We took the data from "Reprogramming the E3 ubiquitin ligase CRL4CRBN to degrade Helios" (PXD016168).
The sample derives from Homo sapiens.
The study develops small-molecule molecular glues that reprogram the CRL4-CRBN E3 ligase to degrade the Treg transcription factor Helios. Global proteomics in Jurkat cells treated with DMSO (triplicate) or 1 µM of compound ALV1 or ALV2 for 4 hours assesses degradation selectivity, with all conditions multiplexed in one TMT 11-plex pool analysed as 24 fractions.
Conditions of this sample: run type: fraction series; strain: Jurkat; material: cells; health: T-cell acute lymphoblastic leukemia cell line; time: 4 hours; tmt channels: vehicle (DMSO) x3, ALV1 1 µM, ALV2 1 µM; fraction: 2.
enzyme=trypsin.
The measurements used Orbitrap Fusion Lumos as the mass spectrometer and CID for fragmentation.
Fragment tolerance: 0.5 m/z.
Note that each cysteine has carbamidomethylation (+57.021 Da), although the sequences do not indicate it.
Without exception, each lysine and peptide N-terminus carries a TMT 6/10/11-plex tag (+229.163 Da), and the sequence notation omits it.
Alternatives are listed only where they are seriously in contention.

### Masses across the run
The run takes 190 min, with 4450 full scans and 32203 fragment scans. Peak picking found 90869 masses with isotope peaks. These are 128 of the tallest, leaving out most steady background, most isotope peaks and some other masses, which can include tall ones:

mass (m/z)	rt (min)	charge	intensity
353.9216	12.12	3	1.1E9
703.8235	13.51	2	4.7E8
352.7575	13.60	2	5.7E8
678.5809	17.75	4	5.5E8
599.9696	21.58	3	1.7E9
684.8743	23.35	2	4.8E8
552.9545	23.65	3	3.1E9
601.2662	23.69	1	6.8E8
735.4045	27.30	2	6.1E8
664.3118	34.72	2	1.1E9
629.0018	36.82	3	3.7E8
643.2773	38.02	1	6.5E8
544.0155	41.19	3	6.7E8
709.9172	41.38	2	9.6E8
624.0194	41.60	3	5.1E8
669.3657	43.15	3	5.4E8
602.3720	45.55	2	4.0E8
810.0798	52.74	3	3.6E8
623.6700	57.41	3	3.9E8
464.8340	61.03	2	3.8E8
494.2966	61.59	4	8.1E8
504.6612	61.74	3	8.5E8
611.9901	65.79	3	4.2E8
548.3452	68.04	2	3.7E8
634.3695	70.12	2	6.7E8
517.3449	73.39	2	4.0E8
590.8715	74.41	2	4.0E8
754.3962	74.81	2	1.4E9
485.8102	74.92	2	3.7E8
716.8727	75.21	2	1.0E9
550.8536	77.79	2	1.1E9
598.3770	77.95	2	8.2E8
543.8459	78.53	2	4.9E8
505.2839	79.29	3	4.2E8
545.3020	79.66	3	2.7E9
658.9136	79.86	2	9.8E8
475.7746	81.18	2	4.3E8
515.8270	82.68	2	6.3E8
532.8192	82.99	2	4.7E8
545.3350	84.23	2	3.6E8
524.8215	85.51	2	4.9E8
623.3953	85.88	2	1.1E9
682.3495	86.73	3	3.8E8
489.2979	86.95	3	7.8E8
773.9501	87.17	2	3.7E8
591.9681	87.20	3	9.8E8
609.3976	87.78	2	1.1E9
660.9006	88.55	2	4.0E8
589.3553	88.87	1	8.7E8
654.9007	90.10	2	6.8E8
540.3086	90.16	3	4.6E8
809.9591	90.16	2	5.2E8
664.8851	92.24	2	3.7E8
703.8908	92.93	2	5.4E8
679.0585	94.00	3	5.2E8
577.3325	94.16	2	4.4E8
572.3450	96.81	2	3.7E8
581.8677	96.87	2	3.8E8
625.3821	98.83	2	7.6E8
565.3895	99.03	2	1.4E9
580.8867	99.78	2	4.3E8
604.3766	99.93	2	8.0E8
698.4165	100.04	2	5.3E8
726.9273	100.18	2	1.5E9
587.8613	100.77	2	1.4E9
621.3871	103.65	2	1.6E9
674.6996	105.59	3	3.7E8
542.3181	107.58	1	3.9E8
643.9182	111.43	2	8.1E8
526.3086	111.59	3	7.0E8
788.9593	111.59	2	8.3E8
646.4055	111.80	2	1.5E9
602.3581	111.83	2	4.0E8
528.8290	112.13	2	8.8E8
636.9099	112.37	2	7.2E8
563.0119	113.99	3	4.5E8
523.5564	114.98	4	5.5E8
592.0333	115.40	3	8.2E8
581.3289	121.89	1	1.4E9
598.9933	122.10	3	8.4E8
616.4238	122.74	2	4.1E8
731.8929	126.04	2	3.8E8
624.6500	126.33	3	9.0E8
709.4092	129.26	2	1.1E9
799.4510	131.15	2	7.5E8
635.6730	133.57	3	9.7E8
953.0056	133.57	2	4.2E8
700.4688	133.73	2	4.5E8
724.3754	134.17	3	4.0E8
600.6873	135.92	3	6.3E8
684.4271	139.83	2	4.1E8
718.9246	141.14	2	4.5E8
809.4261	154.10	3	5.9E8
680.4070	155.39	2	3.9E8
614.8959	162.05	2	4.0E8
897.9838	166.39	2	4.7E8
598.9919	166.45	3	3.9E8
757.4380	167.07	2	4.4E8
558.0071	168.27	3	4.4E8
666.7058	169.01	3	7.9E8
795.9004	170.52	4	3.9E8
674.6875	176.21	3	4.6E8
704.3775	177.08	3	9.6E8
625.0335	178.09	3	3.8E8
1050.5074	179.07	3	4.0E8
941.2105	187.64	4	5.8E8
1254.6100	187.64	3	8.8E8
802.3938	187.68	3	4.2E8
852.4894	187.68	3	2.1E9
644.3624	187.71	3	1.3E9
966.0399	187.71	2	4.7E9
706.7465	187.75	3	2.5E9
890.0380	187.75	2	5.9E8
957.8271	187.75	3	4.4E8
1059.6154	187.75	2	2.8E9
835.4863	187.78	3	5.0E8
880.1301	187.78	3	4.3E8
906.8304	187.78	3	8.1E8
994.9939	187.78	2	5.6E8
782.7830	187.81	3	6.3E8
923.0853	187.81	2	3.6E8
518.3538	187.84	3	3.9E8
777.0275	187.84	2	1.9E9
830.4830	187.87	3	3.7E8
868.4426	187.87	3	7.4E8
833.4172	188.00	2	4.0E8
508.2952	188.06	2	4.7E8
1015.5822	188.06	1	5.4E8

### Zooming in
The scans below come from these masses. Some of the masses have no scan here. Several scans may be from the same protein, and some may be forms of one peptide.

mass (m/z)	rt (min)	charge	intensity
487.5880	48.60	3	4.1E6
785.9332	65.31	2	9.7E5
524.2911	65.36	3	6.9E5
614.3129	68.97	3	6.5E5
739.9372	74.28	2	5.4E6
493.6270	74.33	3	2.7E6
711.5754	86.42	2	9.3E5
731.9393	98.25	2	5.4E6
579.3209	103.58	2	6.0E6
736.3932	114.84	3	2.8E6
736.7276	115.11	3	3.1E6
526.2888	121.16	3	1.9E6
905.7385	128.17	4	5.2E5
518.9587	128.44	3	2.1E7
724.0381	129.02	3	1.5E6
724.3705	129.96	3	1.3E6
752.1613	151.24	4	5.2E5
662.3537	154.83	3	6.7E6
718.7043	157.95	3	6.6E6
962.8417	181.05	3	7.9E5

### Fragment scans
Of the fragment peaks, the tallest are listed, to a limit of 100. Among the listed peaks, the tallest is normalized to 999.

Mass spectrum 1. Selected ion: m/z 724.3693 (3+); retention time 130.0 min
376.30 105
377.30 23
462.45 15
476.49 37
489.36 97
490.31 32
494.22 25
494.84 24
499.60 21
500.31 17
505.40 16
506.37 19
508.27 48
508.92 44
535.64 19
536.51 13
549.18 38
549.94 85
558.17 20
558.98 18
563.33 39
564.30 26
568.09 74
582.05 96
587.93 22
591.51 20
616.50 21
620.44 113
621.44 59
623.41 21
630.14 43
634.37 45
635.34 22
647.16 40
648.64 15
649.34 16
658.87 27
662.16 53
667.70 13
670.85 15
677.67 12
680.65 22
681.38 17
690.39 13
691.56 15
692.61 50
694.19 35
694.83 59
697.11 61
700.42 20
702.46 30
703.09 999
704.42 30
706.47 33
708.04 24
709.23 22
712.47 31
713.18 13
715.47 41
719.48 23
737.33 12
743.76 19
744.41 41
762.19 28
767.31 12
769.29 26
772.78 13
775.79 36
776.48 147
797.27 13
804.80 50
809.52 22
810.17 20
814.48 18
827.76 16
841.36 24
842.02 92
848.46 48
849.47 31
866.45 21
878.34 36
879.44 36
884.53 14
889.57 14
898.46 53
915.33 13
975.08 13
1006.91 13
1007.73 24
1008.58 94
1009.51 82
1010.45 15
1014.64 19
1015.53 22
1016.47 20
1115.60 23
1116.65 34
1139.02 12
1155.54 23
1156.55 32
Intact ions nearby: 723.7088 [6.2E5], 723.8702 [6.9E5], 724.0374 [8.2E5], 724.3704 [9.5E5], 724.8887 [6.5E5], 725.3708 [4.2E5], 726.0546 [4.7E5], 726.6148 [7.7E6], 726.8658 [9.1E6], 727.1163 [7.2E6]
Potential peptides:
1. FGEAPM[Oxidation]HFCEVMLK selected as M+1	confident
Protein: Anaphase-promoting complex subunit 2 (ANAPC2, Q9UJX6)
Annotated peaks: 376.30 y1, 489.36 y2, 490.31 y2 isotope, 508.27 b7++, 563.33 b3, 582.05 b8++, 620.44 y3, 621.44 y3 isotope, 634.37 b4, 635.34 b4 isotope, 702.46 y4-NH3, 719.48 y4, 841.36 b12++, 848.46 y5, 849.47 y5 isotope, 1008.58 y6, 1015.53 b7, 1155.54 y7

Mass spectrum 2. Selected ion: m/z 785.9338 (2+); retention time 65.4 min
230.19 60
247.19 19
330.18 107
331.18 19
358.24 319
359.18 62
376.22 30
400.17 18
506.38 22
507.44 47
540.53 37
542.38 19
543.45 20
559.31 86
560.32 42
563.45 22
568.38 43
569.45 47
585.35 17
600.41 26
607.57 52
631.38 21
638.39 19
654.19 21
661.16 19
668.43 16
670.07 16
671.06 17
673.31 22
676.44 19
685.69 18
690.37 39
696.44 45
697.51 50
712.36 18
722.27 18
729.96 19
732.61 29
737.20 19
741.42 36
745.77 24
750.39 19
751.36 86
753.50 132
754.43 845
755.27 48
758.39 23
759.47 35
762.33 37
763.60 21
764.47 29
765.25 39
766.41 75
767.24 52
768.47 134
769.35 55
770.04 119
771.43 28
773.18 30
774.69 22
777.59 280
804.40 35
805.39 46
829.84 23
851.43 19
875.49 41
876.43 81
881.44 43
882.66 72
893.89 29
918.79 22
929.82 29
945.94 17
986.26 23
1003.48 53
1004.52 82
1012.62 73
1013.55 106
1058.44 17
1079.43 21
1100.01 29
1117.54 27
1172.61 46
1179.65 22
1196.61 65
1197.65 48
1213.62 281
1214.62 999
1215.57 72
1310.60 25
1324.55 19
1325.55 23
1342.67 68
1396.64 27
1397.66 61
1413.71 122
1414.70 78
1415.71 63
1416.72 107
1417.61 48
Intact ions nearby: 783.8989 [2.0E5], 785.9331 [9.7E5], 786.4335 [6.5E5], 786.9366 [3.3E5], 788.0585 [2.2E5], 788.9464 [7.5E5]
Potential peptides:
1. QPLQANMPSISR	confident
Protein: Adenomatous polyposis coli protein (APC, P25054)
Annotated peaks: 330.18 a1, 358.24 b1, 359.18 b1 isotope, 559.31 y5, 560.32 y5 isotope, 568.38 b3, 673.31 y6-NH3, 690.37 y6, 696.44 b4, 750.39 b5-NH3, 804.40 y7, 875.49 y8, 881.44 b6, 1003.48 y9, 1012.62 b7, 1179.65 b9-NH3, 1213.62 y11, 1396.64 b11

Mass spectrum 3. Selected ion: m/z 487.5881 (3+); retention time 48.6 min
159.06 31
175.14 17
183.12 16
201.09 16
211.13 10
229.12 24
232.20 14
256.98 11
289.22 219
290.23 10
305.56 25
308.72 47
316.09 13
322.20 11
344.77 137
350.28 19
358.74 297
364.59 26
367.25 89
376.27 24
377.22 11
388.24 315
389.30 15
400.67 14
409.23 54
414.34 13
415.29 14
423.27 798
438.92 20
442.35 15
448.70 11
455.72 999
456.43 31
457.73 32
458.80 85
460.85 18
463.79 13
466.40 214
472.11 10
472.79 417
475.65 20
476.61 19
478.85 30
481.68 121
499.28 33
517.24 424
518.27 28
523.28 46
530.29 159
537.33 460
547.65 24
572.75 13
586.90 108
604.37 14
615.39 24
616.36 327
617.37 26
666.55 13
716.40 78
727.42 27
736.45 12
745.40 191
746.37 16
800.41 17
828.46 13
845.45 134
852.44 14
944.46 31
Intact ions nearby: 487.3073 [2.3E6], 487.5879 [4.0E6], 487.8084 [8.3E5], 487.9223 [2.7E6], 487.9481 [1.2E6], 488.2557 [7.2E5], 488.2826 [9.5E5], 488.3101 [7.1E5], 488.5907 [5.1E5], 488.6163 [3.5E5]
Potential peptides:
1. HYWEVEVGGR	confident
Protein: E3 ubiquitin-protein ligase TRIM41 (TRIM41, Q8WV44)
Annotated peaks: 159.06 imm. W, 289.22 y3, 308.72 y6++, 358.74 b3++, 367.25 b1, 388.24 y4, 389.30 y4 isotope, 423.27 b4++, 466.40 y8++, 472.79 b5++, 481.68 prec-H2O+++, 499.28 y5-H2O, 517.24 y5, 518.27 y5 isotope, 530.29 b2, 537.33 b6++, 547.65 y9++, 586.90 b7++, 615.39 b8++, 616.36 y6, 617.37 y6 isotope, 716.40 b3, 727.42 y7-H2O, 745.40 y7, 746.37 y7 isotope, 845.45 b4, 944.46 b5

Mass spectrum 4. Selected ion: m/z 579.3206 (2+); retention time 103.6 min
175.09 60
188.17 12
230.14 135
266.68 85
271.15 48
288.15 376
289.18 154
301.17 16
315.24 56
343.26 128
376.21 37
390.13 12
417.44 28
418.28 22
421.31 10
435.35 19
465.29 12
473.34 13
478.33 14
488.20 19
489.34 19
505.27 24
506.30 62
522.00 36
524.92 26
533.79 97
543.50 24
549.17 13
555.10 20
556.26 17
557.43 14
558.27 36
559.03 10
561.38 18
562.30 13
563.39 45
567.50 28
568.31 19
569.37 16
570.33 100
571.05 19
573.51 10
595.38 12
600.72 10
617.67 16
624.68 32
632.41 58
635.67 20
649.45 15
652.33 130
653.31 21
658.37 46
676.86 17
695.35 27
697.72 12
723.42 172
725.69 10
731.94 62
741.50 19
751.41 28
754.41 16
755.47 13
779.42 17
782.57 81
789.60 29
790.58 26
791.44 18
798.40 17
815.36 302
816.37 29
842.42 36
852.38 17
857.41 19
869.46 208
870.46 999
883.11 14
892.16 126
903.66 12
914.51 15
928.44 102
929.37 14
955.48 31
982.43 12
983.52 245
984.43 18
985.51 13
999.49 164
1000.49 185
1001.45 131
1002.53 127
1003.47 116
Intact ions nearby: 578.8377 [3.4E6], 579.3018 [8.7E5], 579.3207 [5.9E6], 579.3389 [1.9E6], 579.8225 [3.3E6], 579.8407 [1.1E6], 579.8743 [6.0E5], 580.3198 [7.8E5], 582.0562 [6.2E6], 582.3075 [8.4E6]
Potential peptides:
1. LYGCFLR	confident
Protein: Anaphase-promoting complex subunit 2 (ANAPC2, Q9UJX6)
Annotated peaks: 175.09 y1, 271.15 y2-NH3, 288.15 y2, 315.24 a1, 343.26 b1, 506.30 b2, 563.39 b3, 570.33 prec-H2O++, 652.33 y5, 653.31 y5 isotope, 695.35 a4, 723.42 b4, 815.36 y6, 816.37 y6 isotope, 842.42 a5, 870.46 b5, 955.48 a6, 983.52 b6, 984.43 b6 isotope

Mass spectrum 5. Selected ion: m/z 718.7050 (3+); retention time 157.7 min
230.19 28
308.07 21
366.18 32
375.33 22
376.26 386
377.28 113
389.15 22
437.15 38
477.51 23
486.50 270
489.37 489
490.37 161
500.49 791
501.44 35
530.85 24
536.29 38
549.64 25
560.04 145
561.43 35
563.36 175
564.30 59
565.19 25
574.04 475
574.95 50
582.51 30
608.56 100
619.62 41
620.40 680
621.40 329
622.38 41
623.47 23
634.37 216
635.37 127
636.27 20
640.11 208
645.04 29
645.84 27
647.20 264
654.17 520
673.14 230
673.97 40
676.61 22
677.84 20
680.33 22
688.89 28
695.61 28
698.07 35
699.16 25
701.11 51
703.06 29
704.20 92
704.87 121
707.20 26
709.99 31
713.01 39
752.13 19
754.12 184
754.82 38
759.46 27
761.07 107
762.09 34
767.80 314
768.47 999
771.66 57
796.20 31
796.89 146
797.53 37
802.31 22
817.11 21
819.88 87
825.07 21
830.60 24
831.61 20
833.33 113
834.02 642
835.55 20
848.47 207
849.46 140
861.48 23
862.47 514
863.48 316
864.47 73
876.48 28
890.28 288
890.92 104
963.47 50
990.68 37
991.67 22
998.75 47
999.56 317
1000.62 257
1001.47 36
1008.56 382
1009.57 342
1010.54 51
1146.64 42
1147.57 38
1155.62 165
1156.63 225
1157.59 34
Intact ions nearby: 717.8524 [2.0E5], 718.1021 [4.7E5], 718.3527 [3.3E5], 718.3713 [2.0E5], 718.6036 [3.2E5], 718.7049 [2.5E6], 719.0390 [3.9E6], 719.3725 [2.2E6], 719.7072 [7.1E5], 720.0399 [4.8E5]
Potential peptides:
1. FGEAPMHFCEVMLK	confident
Protein: Anaphase-promoting complex subunit 2 (ANAPC2, Q9UJX6)
Annotated peaks: 376.26 y1, 489.37 y2, 490.37 y2 isotope, 500.49 b7++, 563.36 b3, 564.30 b3 isotope, 574.04 b8++, 620.40 y3, 621.40 y3 isotope, 634.37 b4, 647.20 y8++, 654.17 b9++, 761.07 y10++, 767.80 b11++, 796.89 y11++, 833.33 b12++, 848.47 y5, 849.46 y5 isotope, 862.47 b6, 863.48 b6 isotope, 890.28 b13++, 999.56 b7, 1000.62 b7 isotope, 1008.56 y6, 1146.64 b8, 1147.57 b8 isotope, 1155.62 y7

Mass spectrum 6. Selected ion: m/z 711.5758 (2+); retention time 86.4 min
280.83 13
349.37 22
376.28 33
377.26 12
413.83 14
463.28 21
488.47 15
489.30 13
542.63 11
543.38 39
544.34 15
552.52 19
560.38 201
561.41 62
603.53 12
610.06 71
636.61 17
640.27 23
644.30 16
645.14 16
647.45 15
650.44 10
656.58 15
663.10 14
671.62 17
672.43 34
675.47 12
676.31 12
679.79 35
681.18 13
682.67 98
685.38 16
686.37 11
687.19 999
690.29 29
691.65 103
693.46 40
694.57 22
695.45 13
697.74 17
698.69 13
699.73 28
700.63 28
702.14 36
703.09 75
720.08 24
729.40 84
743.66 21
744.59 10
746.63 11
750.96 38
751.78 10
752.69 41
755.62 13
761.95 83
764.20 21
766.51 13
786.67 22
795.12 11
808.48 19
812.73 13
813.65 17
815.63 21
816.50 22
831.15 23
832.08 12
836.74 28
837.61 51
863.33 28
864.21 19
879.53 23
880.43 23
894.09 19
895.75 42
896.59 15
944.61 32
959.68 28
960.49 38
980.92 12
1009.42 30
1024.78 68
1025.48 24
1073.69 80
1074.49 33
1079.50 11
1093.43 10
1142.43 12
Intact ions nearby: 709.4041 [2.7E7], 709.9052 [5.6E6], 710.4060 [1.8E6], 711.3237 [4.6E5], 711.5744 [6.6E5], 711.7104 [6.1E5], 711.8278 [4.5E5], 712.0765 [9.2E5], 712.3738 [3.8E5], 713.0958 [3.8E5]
Potential peptides: no peptide assigned

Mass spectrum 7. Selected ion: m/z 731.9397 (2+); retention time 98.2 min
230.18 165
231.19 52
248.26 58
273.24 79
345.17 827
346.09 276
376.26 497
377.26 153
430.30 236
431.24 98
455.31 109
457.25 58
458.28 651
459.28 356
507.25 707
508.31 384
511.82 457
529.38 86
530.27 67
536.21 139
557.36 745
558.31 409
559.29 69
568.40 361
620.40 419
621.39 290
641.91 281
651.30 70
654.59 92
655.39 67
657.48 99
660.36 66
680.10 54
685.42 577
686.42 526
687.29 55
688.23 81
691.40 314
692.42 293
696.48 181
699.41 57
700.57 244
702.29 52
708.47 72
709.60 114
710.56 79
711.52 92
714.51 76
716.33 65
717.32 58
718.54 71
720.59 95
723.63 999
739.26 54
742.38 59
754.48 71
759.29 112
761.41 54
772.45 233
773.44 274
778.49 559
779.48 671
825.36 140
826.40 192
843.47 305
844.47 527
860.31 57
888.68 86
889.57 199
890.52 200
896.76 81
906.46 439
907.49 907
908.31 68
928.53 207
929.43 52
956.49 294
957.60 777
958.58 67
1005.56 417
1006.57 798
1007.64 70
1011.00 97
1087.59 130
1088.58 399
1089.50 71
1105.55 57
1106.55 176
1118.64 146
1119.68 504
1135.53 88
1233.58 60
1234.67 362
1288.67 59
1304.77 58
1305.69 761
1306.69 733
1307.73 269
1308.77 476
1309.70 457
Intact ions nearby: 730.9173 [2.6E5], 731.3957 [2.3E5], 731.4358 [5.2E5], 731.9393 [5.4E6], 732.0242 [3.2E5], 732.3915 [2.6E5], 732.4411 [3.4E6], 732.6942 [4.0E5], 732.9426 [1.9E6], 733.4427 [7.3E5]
Potential peptides:
1. DIVQSAIMK	confident
Protein: NBAS subunit of NRZ tethering complex (NBAS, A2RRP1)
Annotated peaks: 345.17 b1, 376.26 y1, 377.26 y1 isotope, 430.30 a2, 458.28 b2, 507.25 y2, 529.38 a3, 557.36 b3, 620.40 y3, 685.42 b4, 691.40 y4, 754.48 b5-H2O, 761.41 y5-NH3, 772.45 b5, 778.49 y5, 825.36 b6-H2O, 826.40 b6-NH3, 843.47 b6, 889.57 y6-NH3, 906.46 y6, 928.53 a7, 956.49 b7, 1005.56 y7, 1087.59 b8, 1118.64 y8

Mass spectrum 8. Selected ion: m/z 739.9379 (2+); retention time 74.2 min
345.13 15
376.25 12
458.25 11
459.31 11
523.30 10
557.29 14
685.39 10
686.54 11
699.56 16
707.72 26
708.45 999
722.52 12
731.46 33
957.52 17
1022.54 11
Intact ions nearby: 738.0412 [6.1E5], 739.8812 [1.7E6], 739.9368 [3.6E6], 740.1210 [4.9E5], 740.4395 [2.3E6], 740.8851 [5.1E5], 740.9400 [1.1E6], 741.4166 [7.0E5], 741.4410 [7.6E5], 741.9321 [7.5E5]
Relative to scan 7, this peptide measures about 16.00 Da heavier. Recurring here: that scan's b1, b2, b3, b4 and y1. Shifted by that mass: scan 7's y2 to 523.30.
Potential peptides:
1. DIVQSAIM[Oxidation]K	probable
Protein: NBAS subunit of NRZ tethering complex (NBAS, A2RRP1)
Annotated peaks: 345.13 b1, 376.25 y1, 458.25 b2, 523.30 y2, 557.29 b3, 685.39 b4

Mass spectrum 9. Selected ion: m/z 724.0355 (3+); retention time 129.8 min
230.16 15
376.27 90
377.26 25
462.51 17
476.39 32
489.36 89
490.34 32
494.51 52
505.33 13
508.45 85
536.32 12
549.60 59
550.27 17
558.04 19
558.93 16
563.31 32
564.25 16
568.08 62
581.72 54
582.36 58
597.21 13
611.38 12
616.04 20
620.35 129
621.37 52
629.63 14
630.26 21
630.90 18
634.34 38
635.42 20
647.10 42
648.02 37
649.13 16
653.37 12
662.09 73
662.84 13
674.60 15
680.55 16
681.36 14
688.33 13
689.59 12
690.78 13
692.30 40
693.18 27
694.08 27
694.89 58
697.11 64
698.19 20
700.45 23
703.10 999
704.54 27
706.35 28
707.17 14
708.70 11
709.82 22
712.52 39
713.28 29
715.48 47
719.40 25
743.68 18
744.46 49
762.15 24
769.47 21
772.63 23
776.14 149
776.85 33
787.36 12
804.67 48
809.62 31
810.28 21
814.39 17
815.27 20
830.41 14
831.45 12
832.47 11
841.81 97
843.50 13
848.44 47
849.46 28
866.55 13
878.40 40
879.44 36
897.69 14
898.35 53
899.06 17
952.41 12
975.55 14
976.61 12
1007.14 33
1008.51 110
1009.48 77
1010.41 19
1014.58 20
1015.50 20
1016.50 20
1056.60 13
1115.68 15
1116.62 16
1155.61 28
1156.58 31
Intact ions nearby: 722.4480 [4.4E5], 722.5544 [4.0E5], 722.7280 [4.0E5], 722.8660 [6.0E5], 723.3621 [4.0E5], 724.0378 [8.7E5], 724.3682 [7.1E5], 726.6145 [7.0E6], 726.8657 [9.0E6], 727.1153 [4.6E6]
Against scan 5, the neutral mass is about 15.99 Da heavier. Shared peaks include scan 5's b3, b4, y1, y2, y3, y5, y6 and y7. Shifted by that mass, divided by the ion's charge: scan 5's b6 to 878.40, b7 to 1015.50, b7++ to 508.45, b8++ to 581.72, b11++ to 776.14.
Potential peptides:
1. FGEAPM[Oxidation]HFCEVMLK	confident
Protein: Anaphase-promoting complex subunit 2 (ANAPC2, Q9UJX6)
Annotated peaks: 376.27 y1, 489.36 y2, 490.34 y2 isotope, 508.45 b7++, 563.31 b3, 564.25 b3 isotope, 581.72 b8++, 620.35 y3, 621.37 y3 isotope, 634.34 b4, 635.42 b4 isotope, 719.40 y4, 776.14 b11++, 841.81 b12++, 848.44 y5, 849.46 y5 isotope, 878.40 b6, 1008.51 y6, 1009.48 y6 isotope, 1015.50 b7, 1155.61 y7

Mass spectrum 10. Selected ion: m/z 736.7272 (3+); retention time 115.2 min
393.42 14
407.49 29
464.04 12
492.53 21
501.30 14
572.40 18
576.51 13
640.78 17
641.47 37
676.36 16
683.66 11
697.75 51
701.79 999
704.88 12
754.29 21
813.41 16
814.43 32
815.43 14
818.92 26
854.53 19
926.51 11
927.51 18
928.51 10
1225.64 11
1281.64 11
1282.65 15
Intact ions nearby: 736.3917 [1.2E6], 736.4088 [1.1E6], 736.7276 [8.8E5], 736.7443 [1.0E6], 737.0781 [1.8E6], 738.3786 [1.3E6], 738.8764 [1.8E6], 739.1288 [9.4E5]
Potential peptides:
1. EPYGHLGPAELLEASPAAR selected as M+1	confident
Protein: Ribosomal oxygenase 1 (RIOX1, Q9H6W3)
Annotated peaks: 492.53 b7++, 501.30 y5, 641.47 y13++, 676.36 b4, 754.29 b12++, 813.41 b5, 814.43 y8, 815.43 y8 isotope, 818.92 b13++, 926.51 b6, 927.51 y9, 928.51 y9 isotope, 1281.64 y13

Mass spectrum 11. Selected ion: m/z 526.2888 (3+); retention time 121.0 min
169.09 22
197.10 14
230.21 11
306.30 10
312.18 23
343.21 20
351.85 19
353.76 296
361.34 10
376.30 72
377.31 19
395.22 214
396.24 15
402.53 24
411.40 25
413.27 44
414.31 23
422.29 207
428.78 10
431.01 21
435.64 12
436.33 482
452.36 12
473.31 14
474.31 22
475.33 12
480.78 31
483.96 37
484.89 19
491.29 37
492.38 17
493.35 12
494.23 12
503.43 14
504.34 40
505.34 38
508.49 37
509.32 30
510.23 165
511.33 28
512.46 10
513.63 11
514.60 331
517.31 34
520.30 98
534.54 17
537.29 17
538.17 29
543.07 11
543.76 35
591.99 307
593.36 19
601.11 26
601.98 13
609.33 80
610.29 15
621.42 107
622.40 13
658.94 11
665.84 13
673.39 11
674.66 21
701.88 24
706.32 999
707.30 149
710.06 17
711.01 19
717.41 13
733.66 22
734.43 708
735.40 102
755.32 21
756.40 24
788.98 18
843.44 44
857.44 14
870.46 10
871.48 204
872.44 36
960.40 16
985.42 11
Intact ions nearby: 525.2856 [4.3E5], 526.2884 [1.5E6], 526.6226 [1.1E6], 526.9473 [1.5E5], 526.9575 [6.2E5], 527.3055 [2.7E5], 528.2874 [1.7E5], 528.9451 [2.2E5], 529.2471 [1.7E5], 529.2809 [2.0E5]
Potential peptides:
1. LMFLHPVDYGR	confident
Protein: Nonsense-mediated mRNA decay factor SMG5 (SMG5, Q9UPR3)
Annotated peaks: 353.76 y6++, 395.22 y3, 396.24 y3 isotope, 413.27 y7-H2O++, 422.29 y7++, 436.33 b5++, 474.31 b2, 510.23 y4, 511.33 y4 isotope, 520.30 prec-H2O+++, 591.99 b8++, 609.33 y5, 610.29 y5 isotope, 621.42 b3, 622.40 b3 isotope, 701.88 b10++, 706.32 y6, 707.30 y6 isotope, 734.43 b4, 735.40 b4 isotope, 843.44 y7, 871.48 b5, 872.44 b5 isotope

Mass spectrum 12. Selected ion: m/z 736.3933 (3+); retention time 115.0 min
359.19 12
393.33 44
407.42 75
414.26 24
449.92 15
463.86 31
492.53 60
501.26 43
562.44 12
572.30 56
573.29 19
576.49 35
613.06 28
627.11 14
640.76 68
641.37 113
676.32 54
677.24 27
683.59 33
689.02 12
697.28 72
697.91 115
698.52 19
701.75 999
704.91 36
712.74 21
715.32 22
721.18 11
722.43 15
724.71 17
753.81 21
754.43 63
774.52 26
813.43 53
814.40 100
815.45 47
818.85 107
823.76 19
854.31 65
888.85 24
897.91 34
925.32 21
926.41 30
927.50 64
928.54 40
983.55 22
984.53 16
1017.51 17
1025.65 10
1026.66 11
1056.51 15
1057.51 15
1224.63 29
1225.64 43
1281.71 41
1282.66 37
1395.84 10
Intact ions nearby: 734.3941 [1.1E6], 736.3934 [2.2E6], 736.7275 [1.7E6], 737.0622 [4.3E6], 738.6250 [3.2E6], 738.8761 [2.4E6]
Potential peptides:
1. EPYGHLGPAELLEASPAAR	confident
Protein: Ribosomal oxygenase 1 (RIOX1, Q9H6W3)
Annotated peaks: 359.19 b1, 414.26 y4, 463.86 b6++, 501.26 y5, 572.30 y6, 573.29 y6 isotope, 576.49 b9++, 613.06 y12++, 640.76 b10++, 641.37 y13++, 676.32 b4, 677.24 b4 isotope, 697.28 b11++, 753.81 b12++, 813.43 b5, 814.40 y8, 815.45 y8 isotope, 818.85 b13++, 926.41 b6, 927.50 y9, 928.54 y9 isotope, 983.55 b7, 984.53 b7 isotope, 1056.51 y10, 1224.63 y12, 1281.71 y13, 1282.66 y13 isotope

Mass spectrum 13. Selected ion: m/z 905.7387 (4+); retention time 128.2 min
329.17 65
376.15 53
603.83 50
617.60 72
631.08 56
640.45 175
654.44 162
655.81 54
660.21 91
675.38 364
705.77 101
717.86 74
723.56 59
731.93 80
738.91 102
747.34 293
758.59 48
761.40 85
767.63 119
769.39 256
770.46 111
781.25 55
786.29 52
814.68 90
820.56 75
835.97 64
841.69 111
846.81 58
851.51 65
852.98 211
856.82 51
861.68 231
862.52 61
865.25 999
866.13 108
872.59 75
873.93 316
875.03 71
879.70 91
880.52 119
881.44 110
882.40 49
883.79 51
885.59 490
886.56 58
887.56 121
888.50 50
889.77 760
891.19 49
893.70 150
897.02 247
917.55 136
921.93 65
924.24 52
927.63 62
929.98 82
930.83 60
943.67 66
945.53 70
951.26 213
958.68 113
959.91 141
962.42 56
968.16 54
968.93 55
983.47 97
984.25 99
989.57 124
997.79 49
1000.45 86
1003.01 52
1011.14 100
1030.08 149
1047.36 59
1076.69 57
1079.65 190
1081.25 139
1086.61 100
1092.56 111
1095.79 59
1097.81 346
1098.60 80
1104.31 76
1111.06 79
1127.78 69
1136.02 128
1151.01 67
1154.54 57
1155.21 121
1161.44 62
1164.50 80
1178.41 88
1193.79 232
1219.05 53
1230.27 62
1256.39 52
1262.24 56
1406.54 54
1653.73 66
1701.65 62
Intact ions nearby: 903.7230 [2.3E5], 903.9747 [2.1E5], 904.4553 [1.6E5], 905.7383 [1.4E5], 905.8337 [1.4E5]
Potential peptides:
1. VPLDDLTNHDIVKPVVNNNM[Oxidation]GISSGINNR	confident
Protein: Rho GTPase-activating protein 11A (ARHGAP11A, Q6P4F7)
Annotated peaks: 329.17 b1, 654.44 b4, 660.21 y6, 675.38 b10++, 731.93 b11++, 738.91 b16+++, 747.34 y7, 769.39 b5, 770.46 b5 isotope, 851.51 y16++, 852.98 b19+++, 873.93 y22-H2O+++, 917.55 y9, 951.26 y24+++ or b13-H2O++, 958.68 b22+++, 983.47 b7, 989.57 y25+++, 1030.08 y17++, 1079.65 y18++ or b8-H2O, 1097.81 b8, 1136.02 y19++, 1178.41 y11, 1193.79 y20++, 1262.24 y21++, 1406.54 y13

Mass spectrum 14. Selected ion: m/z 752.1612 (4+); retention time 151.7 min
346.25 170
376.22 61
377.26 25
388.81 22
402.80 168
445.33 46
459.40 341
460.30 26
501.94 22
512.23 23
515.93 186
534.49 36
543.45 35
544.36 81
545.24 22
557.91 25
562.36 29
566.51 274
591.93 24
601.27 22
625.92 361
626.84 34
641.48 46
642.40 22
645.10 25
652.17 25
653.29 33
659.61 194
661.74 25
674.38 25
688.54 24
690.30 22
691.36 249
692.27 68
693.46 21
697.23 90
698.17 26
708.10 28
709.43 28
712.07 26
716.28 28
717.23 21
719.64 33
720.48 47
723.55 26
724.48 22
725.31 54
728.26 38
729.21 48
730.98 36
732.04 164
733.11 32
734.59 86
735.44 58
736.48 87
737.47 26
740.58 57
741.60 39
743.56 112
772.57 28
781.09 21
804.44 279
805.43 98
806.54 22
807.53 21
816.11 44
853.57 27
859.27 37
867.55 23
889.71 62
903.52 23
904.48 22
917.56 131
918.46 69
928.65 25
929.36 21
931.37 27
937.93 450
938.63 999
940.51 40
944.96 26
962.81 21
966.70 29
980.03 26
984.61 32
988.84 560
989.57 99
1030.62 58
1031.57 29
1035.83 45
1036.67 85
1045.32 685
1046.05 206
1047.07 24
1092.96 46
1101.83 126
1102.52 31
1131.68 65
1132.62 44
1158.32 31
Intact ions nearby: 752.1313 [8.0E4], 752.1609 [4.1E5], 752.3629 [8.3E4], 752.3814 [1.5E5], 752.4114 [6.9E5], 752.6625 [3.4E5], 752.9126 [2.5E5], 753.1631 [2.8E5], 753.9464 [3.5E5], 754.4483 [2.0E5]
Potential peptides:
1. VSQM[Oxidation]LILTPFQGQGHGAQLLETVHR	confident
Protein: Histone acetyltransferase type B catalytic subunit (HAT1, O14929)
Annotated peaks: 346.25 b4++, 402.80 b5++, 459.40 b6++, 512.23 y4, 515.93 b7++, 544.36 b3, 545.24 b3 isotope, 566.51 b8++, 625.92 y17+++, 641.48 y5, 642.40 y5 isotope, 659.61 y12++ or y18+++, 691.36 b4, 692.27 b4 isotope, 697.23 y19+++, 736.48 y6-H2O, 804.44 b5, 805.43 b5 isotope, 867.55 y7, 917.56 b6, 918.46 b6 isotope, 937.93 y17++, 988.84 y18++, 1030.62 b7, 1031.57 b7 isotope, 1045.32 y19++, 1101.83 y20++, 1131.68 b8, 1132.62 b8 isotope

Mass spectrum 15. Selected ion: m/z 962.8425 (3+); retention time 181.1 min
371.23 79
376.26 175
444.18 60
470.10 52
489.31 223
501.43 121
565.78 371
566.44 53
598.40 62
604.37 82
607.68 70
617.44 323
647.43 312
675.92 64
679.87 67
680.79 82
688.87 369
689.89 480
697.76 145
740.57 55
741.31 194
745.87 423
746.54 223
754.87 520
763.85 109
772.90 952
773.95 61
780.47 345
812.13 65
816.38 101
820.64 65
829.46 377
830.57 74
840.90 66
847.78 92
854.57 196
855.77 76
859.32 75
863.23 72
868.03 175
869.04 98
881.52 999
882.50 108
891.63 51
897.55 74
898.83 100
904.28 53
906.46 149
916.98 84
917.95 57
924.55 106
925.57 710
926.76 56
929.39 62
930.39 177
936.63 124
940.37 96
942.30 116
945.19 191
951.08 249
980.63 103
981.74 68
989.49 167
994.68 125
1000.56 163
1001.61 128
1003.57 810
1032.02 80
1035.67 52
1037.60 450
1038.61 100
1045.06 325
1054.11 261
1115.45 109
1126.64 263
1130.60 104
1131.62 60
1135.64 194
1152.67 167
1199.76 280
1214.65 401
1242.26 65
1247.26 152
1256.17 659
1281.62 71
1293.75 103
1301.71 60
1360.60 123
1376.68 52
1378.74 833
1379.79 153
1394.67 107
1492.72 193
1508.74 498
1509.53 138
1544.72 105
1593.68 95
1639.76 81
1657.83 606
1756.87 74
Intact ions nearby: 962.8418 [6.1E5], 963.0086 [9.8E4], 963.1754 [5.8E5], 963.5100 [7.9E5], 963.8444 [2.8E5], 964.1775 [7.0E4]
Potential peptides:
1. FINHIFEYTNPEDGVTYQIK	confident
Protein: Peroxisomal coenzyme A diphosphatase NUDT7 (NUDT7, P0C024)
Annotated peaks: 371.23 b4++, 376.26 y1, 489.31 y2, 501.43 b6++, 565.78 b7++, 604.37 b3, 617.44 y3, 647.43 b8++, 689.89 y10++, 741.31 b4, 745.87 b10-H2O++, 754.87 b10++, 780.47 y4, 854.57 b5, 855.77 b5 isotope, 868.03 b12++, 881.52 y5, 882.50 y5 isotope, 925.57 b13++, 945.19 b14-H2O++, 980.63 y6, 981.74 y6 isotope, 994.68 b15-H2O++, 1003.57 b15++, 1037.60 y7, 1038.61 y7 isotope, 1045.06 b16-H2O++, 1054.11 b16++, 1126.64 b17-H2O++, 1130.60 b7, 1131.62 b7 isotope, 1135.64 b17++ or y8-NH3, 1152.67 y8, 1199.76 b18++, 1247.26 b19-H2O++ or y19-NH3++, 1281.62 y9, 1293.75 b8, 1376.68 b9-H2O, 1378.74 y10, 1379.79 y10 isotope, 1394.67 b9, 1492.72 y11, 1508.74 b10, 1593.68 y12, 1756.87 y13

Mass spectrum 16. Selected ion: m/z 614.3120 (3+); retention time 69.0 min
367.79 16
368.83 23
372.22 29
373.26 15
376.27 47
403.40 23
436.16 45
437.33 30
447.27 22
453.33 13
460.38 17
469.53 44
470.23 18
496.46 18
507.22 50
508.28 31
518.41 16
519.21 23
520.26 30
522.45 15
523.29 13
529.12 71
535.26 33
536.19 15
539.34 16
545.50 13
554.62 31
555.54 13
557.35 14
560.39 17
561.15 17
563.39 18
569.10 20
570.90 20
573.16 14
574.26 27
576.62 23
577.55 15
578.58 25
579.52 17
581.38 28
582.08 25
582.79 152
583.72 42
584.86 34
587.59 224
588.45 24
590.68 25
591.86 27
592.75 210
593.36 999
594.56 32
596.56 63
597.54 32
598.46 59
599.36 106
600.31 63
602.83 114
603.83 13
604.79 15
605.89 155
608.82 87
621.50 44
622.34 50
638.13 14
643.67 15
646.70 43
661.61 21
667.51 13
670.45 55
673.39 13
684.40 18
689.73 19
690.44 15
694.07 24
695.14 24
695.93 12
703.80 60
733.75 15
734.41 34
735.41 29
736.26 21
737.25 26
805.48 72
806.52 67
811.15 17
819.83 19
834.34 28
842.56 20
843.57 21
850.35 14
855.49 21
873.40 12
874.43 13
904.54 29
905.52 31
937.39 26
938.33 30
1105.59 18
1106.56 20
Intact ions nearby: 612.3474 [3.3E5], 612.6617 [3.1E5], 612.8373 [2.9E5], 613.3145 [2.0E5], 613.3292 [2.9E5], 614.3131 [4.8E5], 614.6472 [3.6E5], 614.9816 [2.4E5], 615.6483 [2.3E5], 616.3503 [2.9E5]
Potential peptides:
1. YDLIAVSNHYGGM[Oxidation]R	confident
Protein: Ubiquitin carboxyl-terminal hydrolase 11 (USP11, P51784)
Annotated peaks: 436.16 y4, 593.36 a3, 599.36 y5, 621.50 b3, 734.41 b4, 805.48 b5, 904.54 b6, 937.39 y8

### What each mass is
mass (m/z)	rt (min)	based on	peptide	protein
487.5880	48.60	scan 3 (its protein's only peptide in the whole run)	HYWEVEVGGR	TRIM41 (rests on one peptide)
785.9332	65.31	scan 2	QPLQANMPSISR	APC
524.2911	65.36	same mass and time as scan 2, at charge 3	QPLQANMPSISR	APC
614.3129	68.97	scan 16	YDLIAVSNHYGGM[Oxidation]R	USP11
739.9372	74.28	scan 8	DIVQSAIM[Oxidation]K	NBAS
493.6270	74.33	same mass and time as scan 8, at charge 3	DIVQSAIM[Oxidation]K	NBAS
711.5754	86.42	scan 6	no label	-
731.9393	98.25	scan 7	DIVQSAIMK	NBAS
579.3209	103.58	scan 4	LYGCFLR	ANAPC2
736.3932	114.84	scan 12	EPYGHLGPAELLEASPAAR	RIOX1
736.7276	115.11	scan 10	EPYGHLGPAELLEASPAAR selected as M+1	RIOX1
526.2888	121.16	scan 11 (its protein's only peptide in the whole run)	LMFLHPVDYGR	SMG5 (rests on one peptide)
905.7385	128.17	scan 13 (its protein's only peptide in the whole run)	VPLDDLTNHDIVKPVVNNNM[Oxidation]GISSGINNR	ARHGAP11A (rests on one peptide)
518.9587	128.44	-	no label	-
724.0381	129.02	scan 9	FGEAPM[Oxidation]HFCEVMLK	ANAPC2
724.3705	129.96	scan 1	FGEAPM[Oxidation]HFCEVMLK selected as M+1	ANAPC2
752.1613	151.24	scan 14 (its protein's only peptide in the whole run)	VSQM[Oxidation]LILTPFQGQGHGAQLLETVHR	HAT1 (rests on one peptide)
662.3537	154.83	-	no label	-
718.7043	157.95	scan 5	FGEAPMHFCEVMLK	ANAPC2
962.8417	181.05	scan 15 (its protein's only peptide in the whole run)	FINHIFEYTNPEDGVTYQIK	NUDT7 (rests on one peptide)

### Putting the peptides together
- Scans 1, 4, 5 and 9: 2 peptides of Anaphase-promoting complex subunit 2 (ANAPC2, Q9UJX6). These scans cover residues 176-182 and 549-562 of its 822 residues.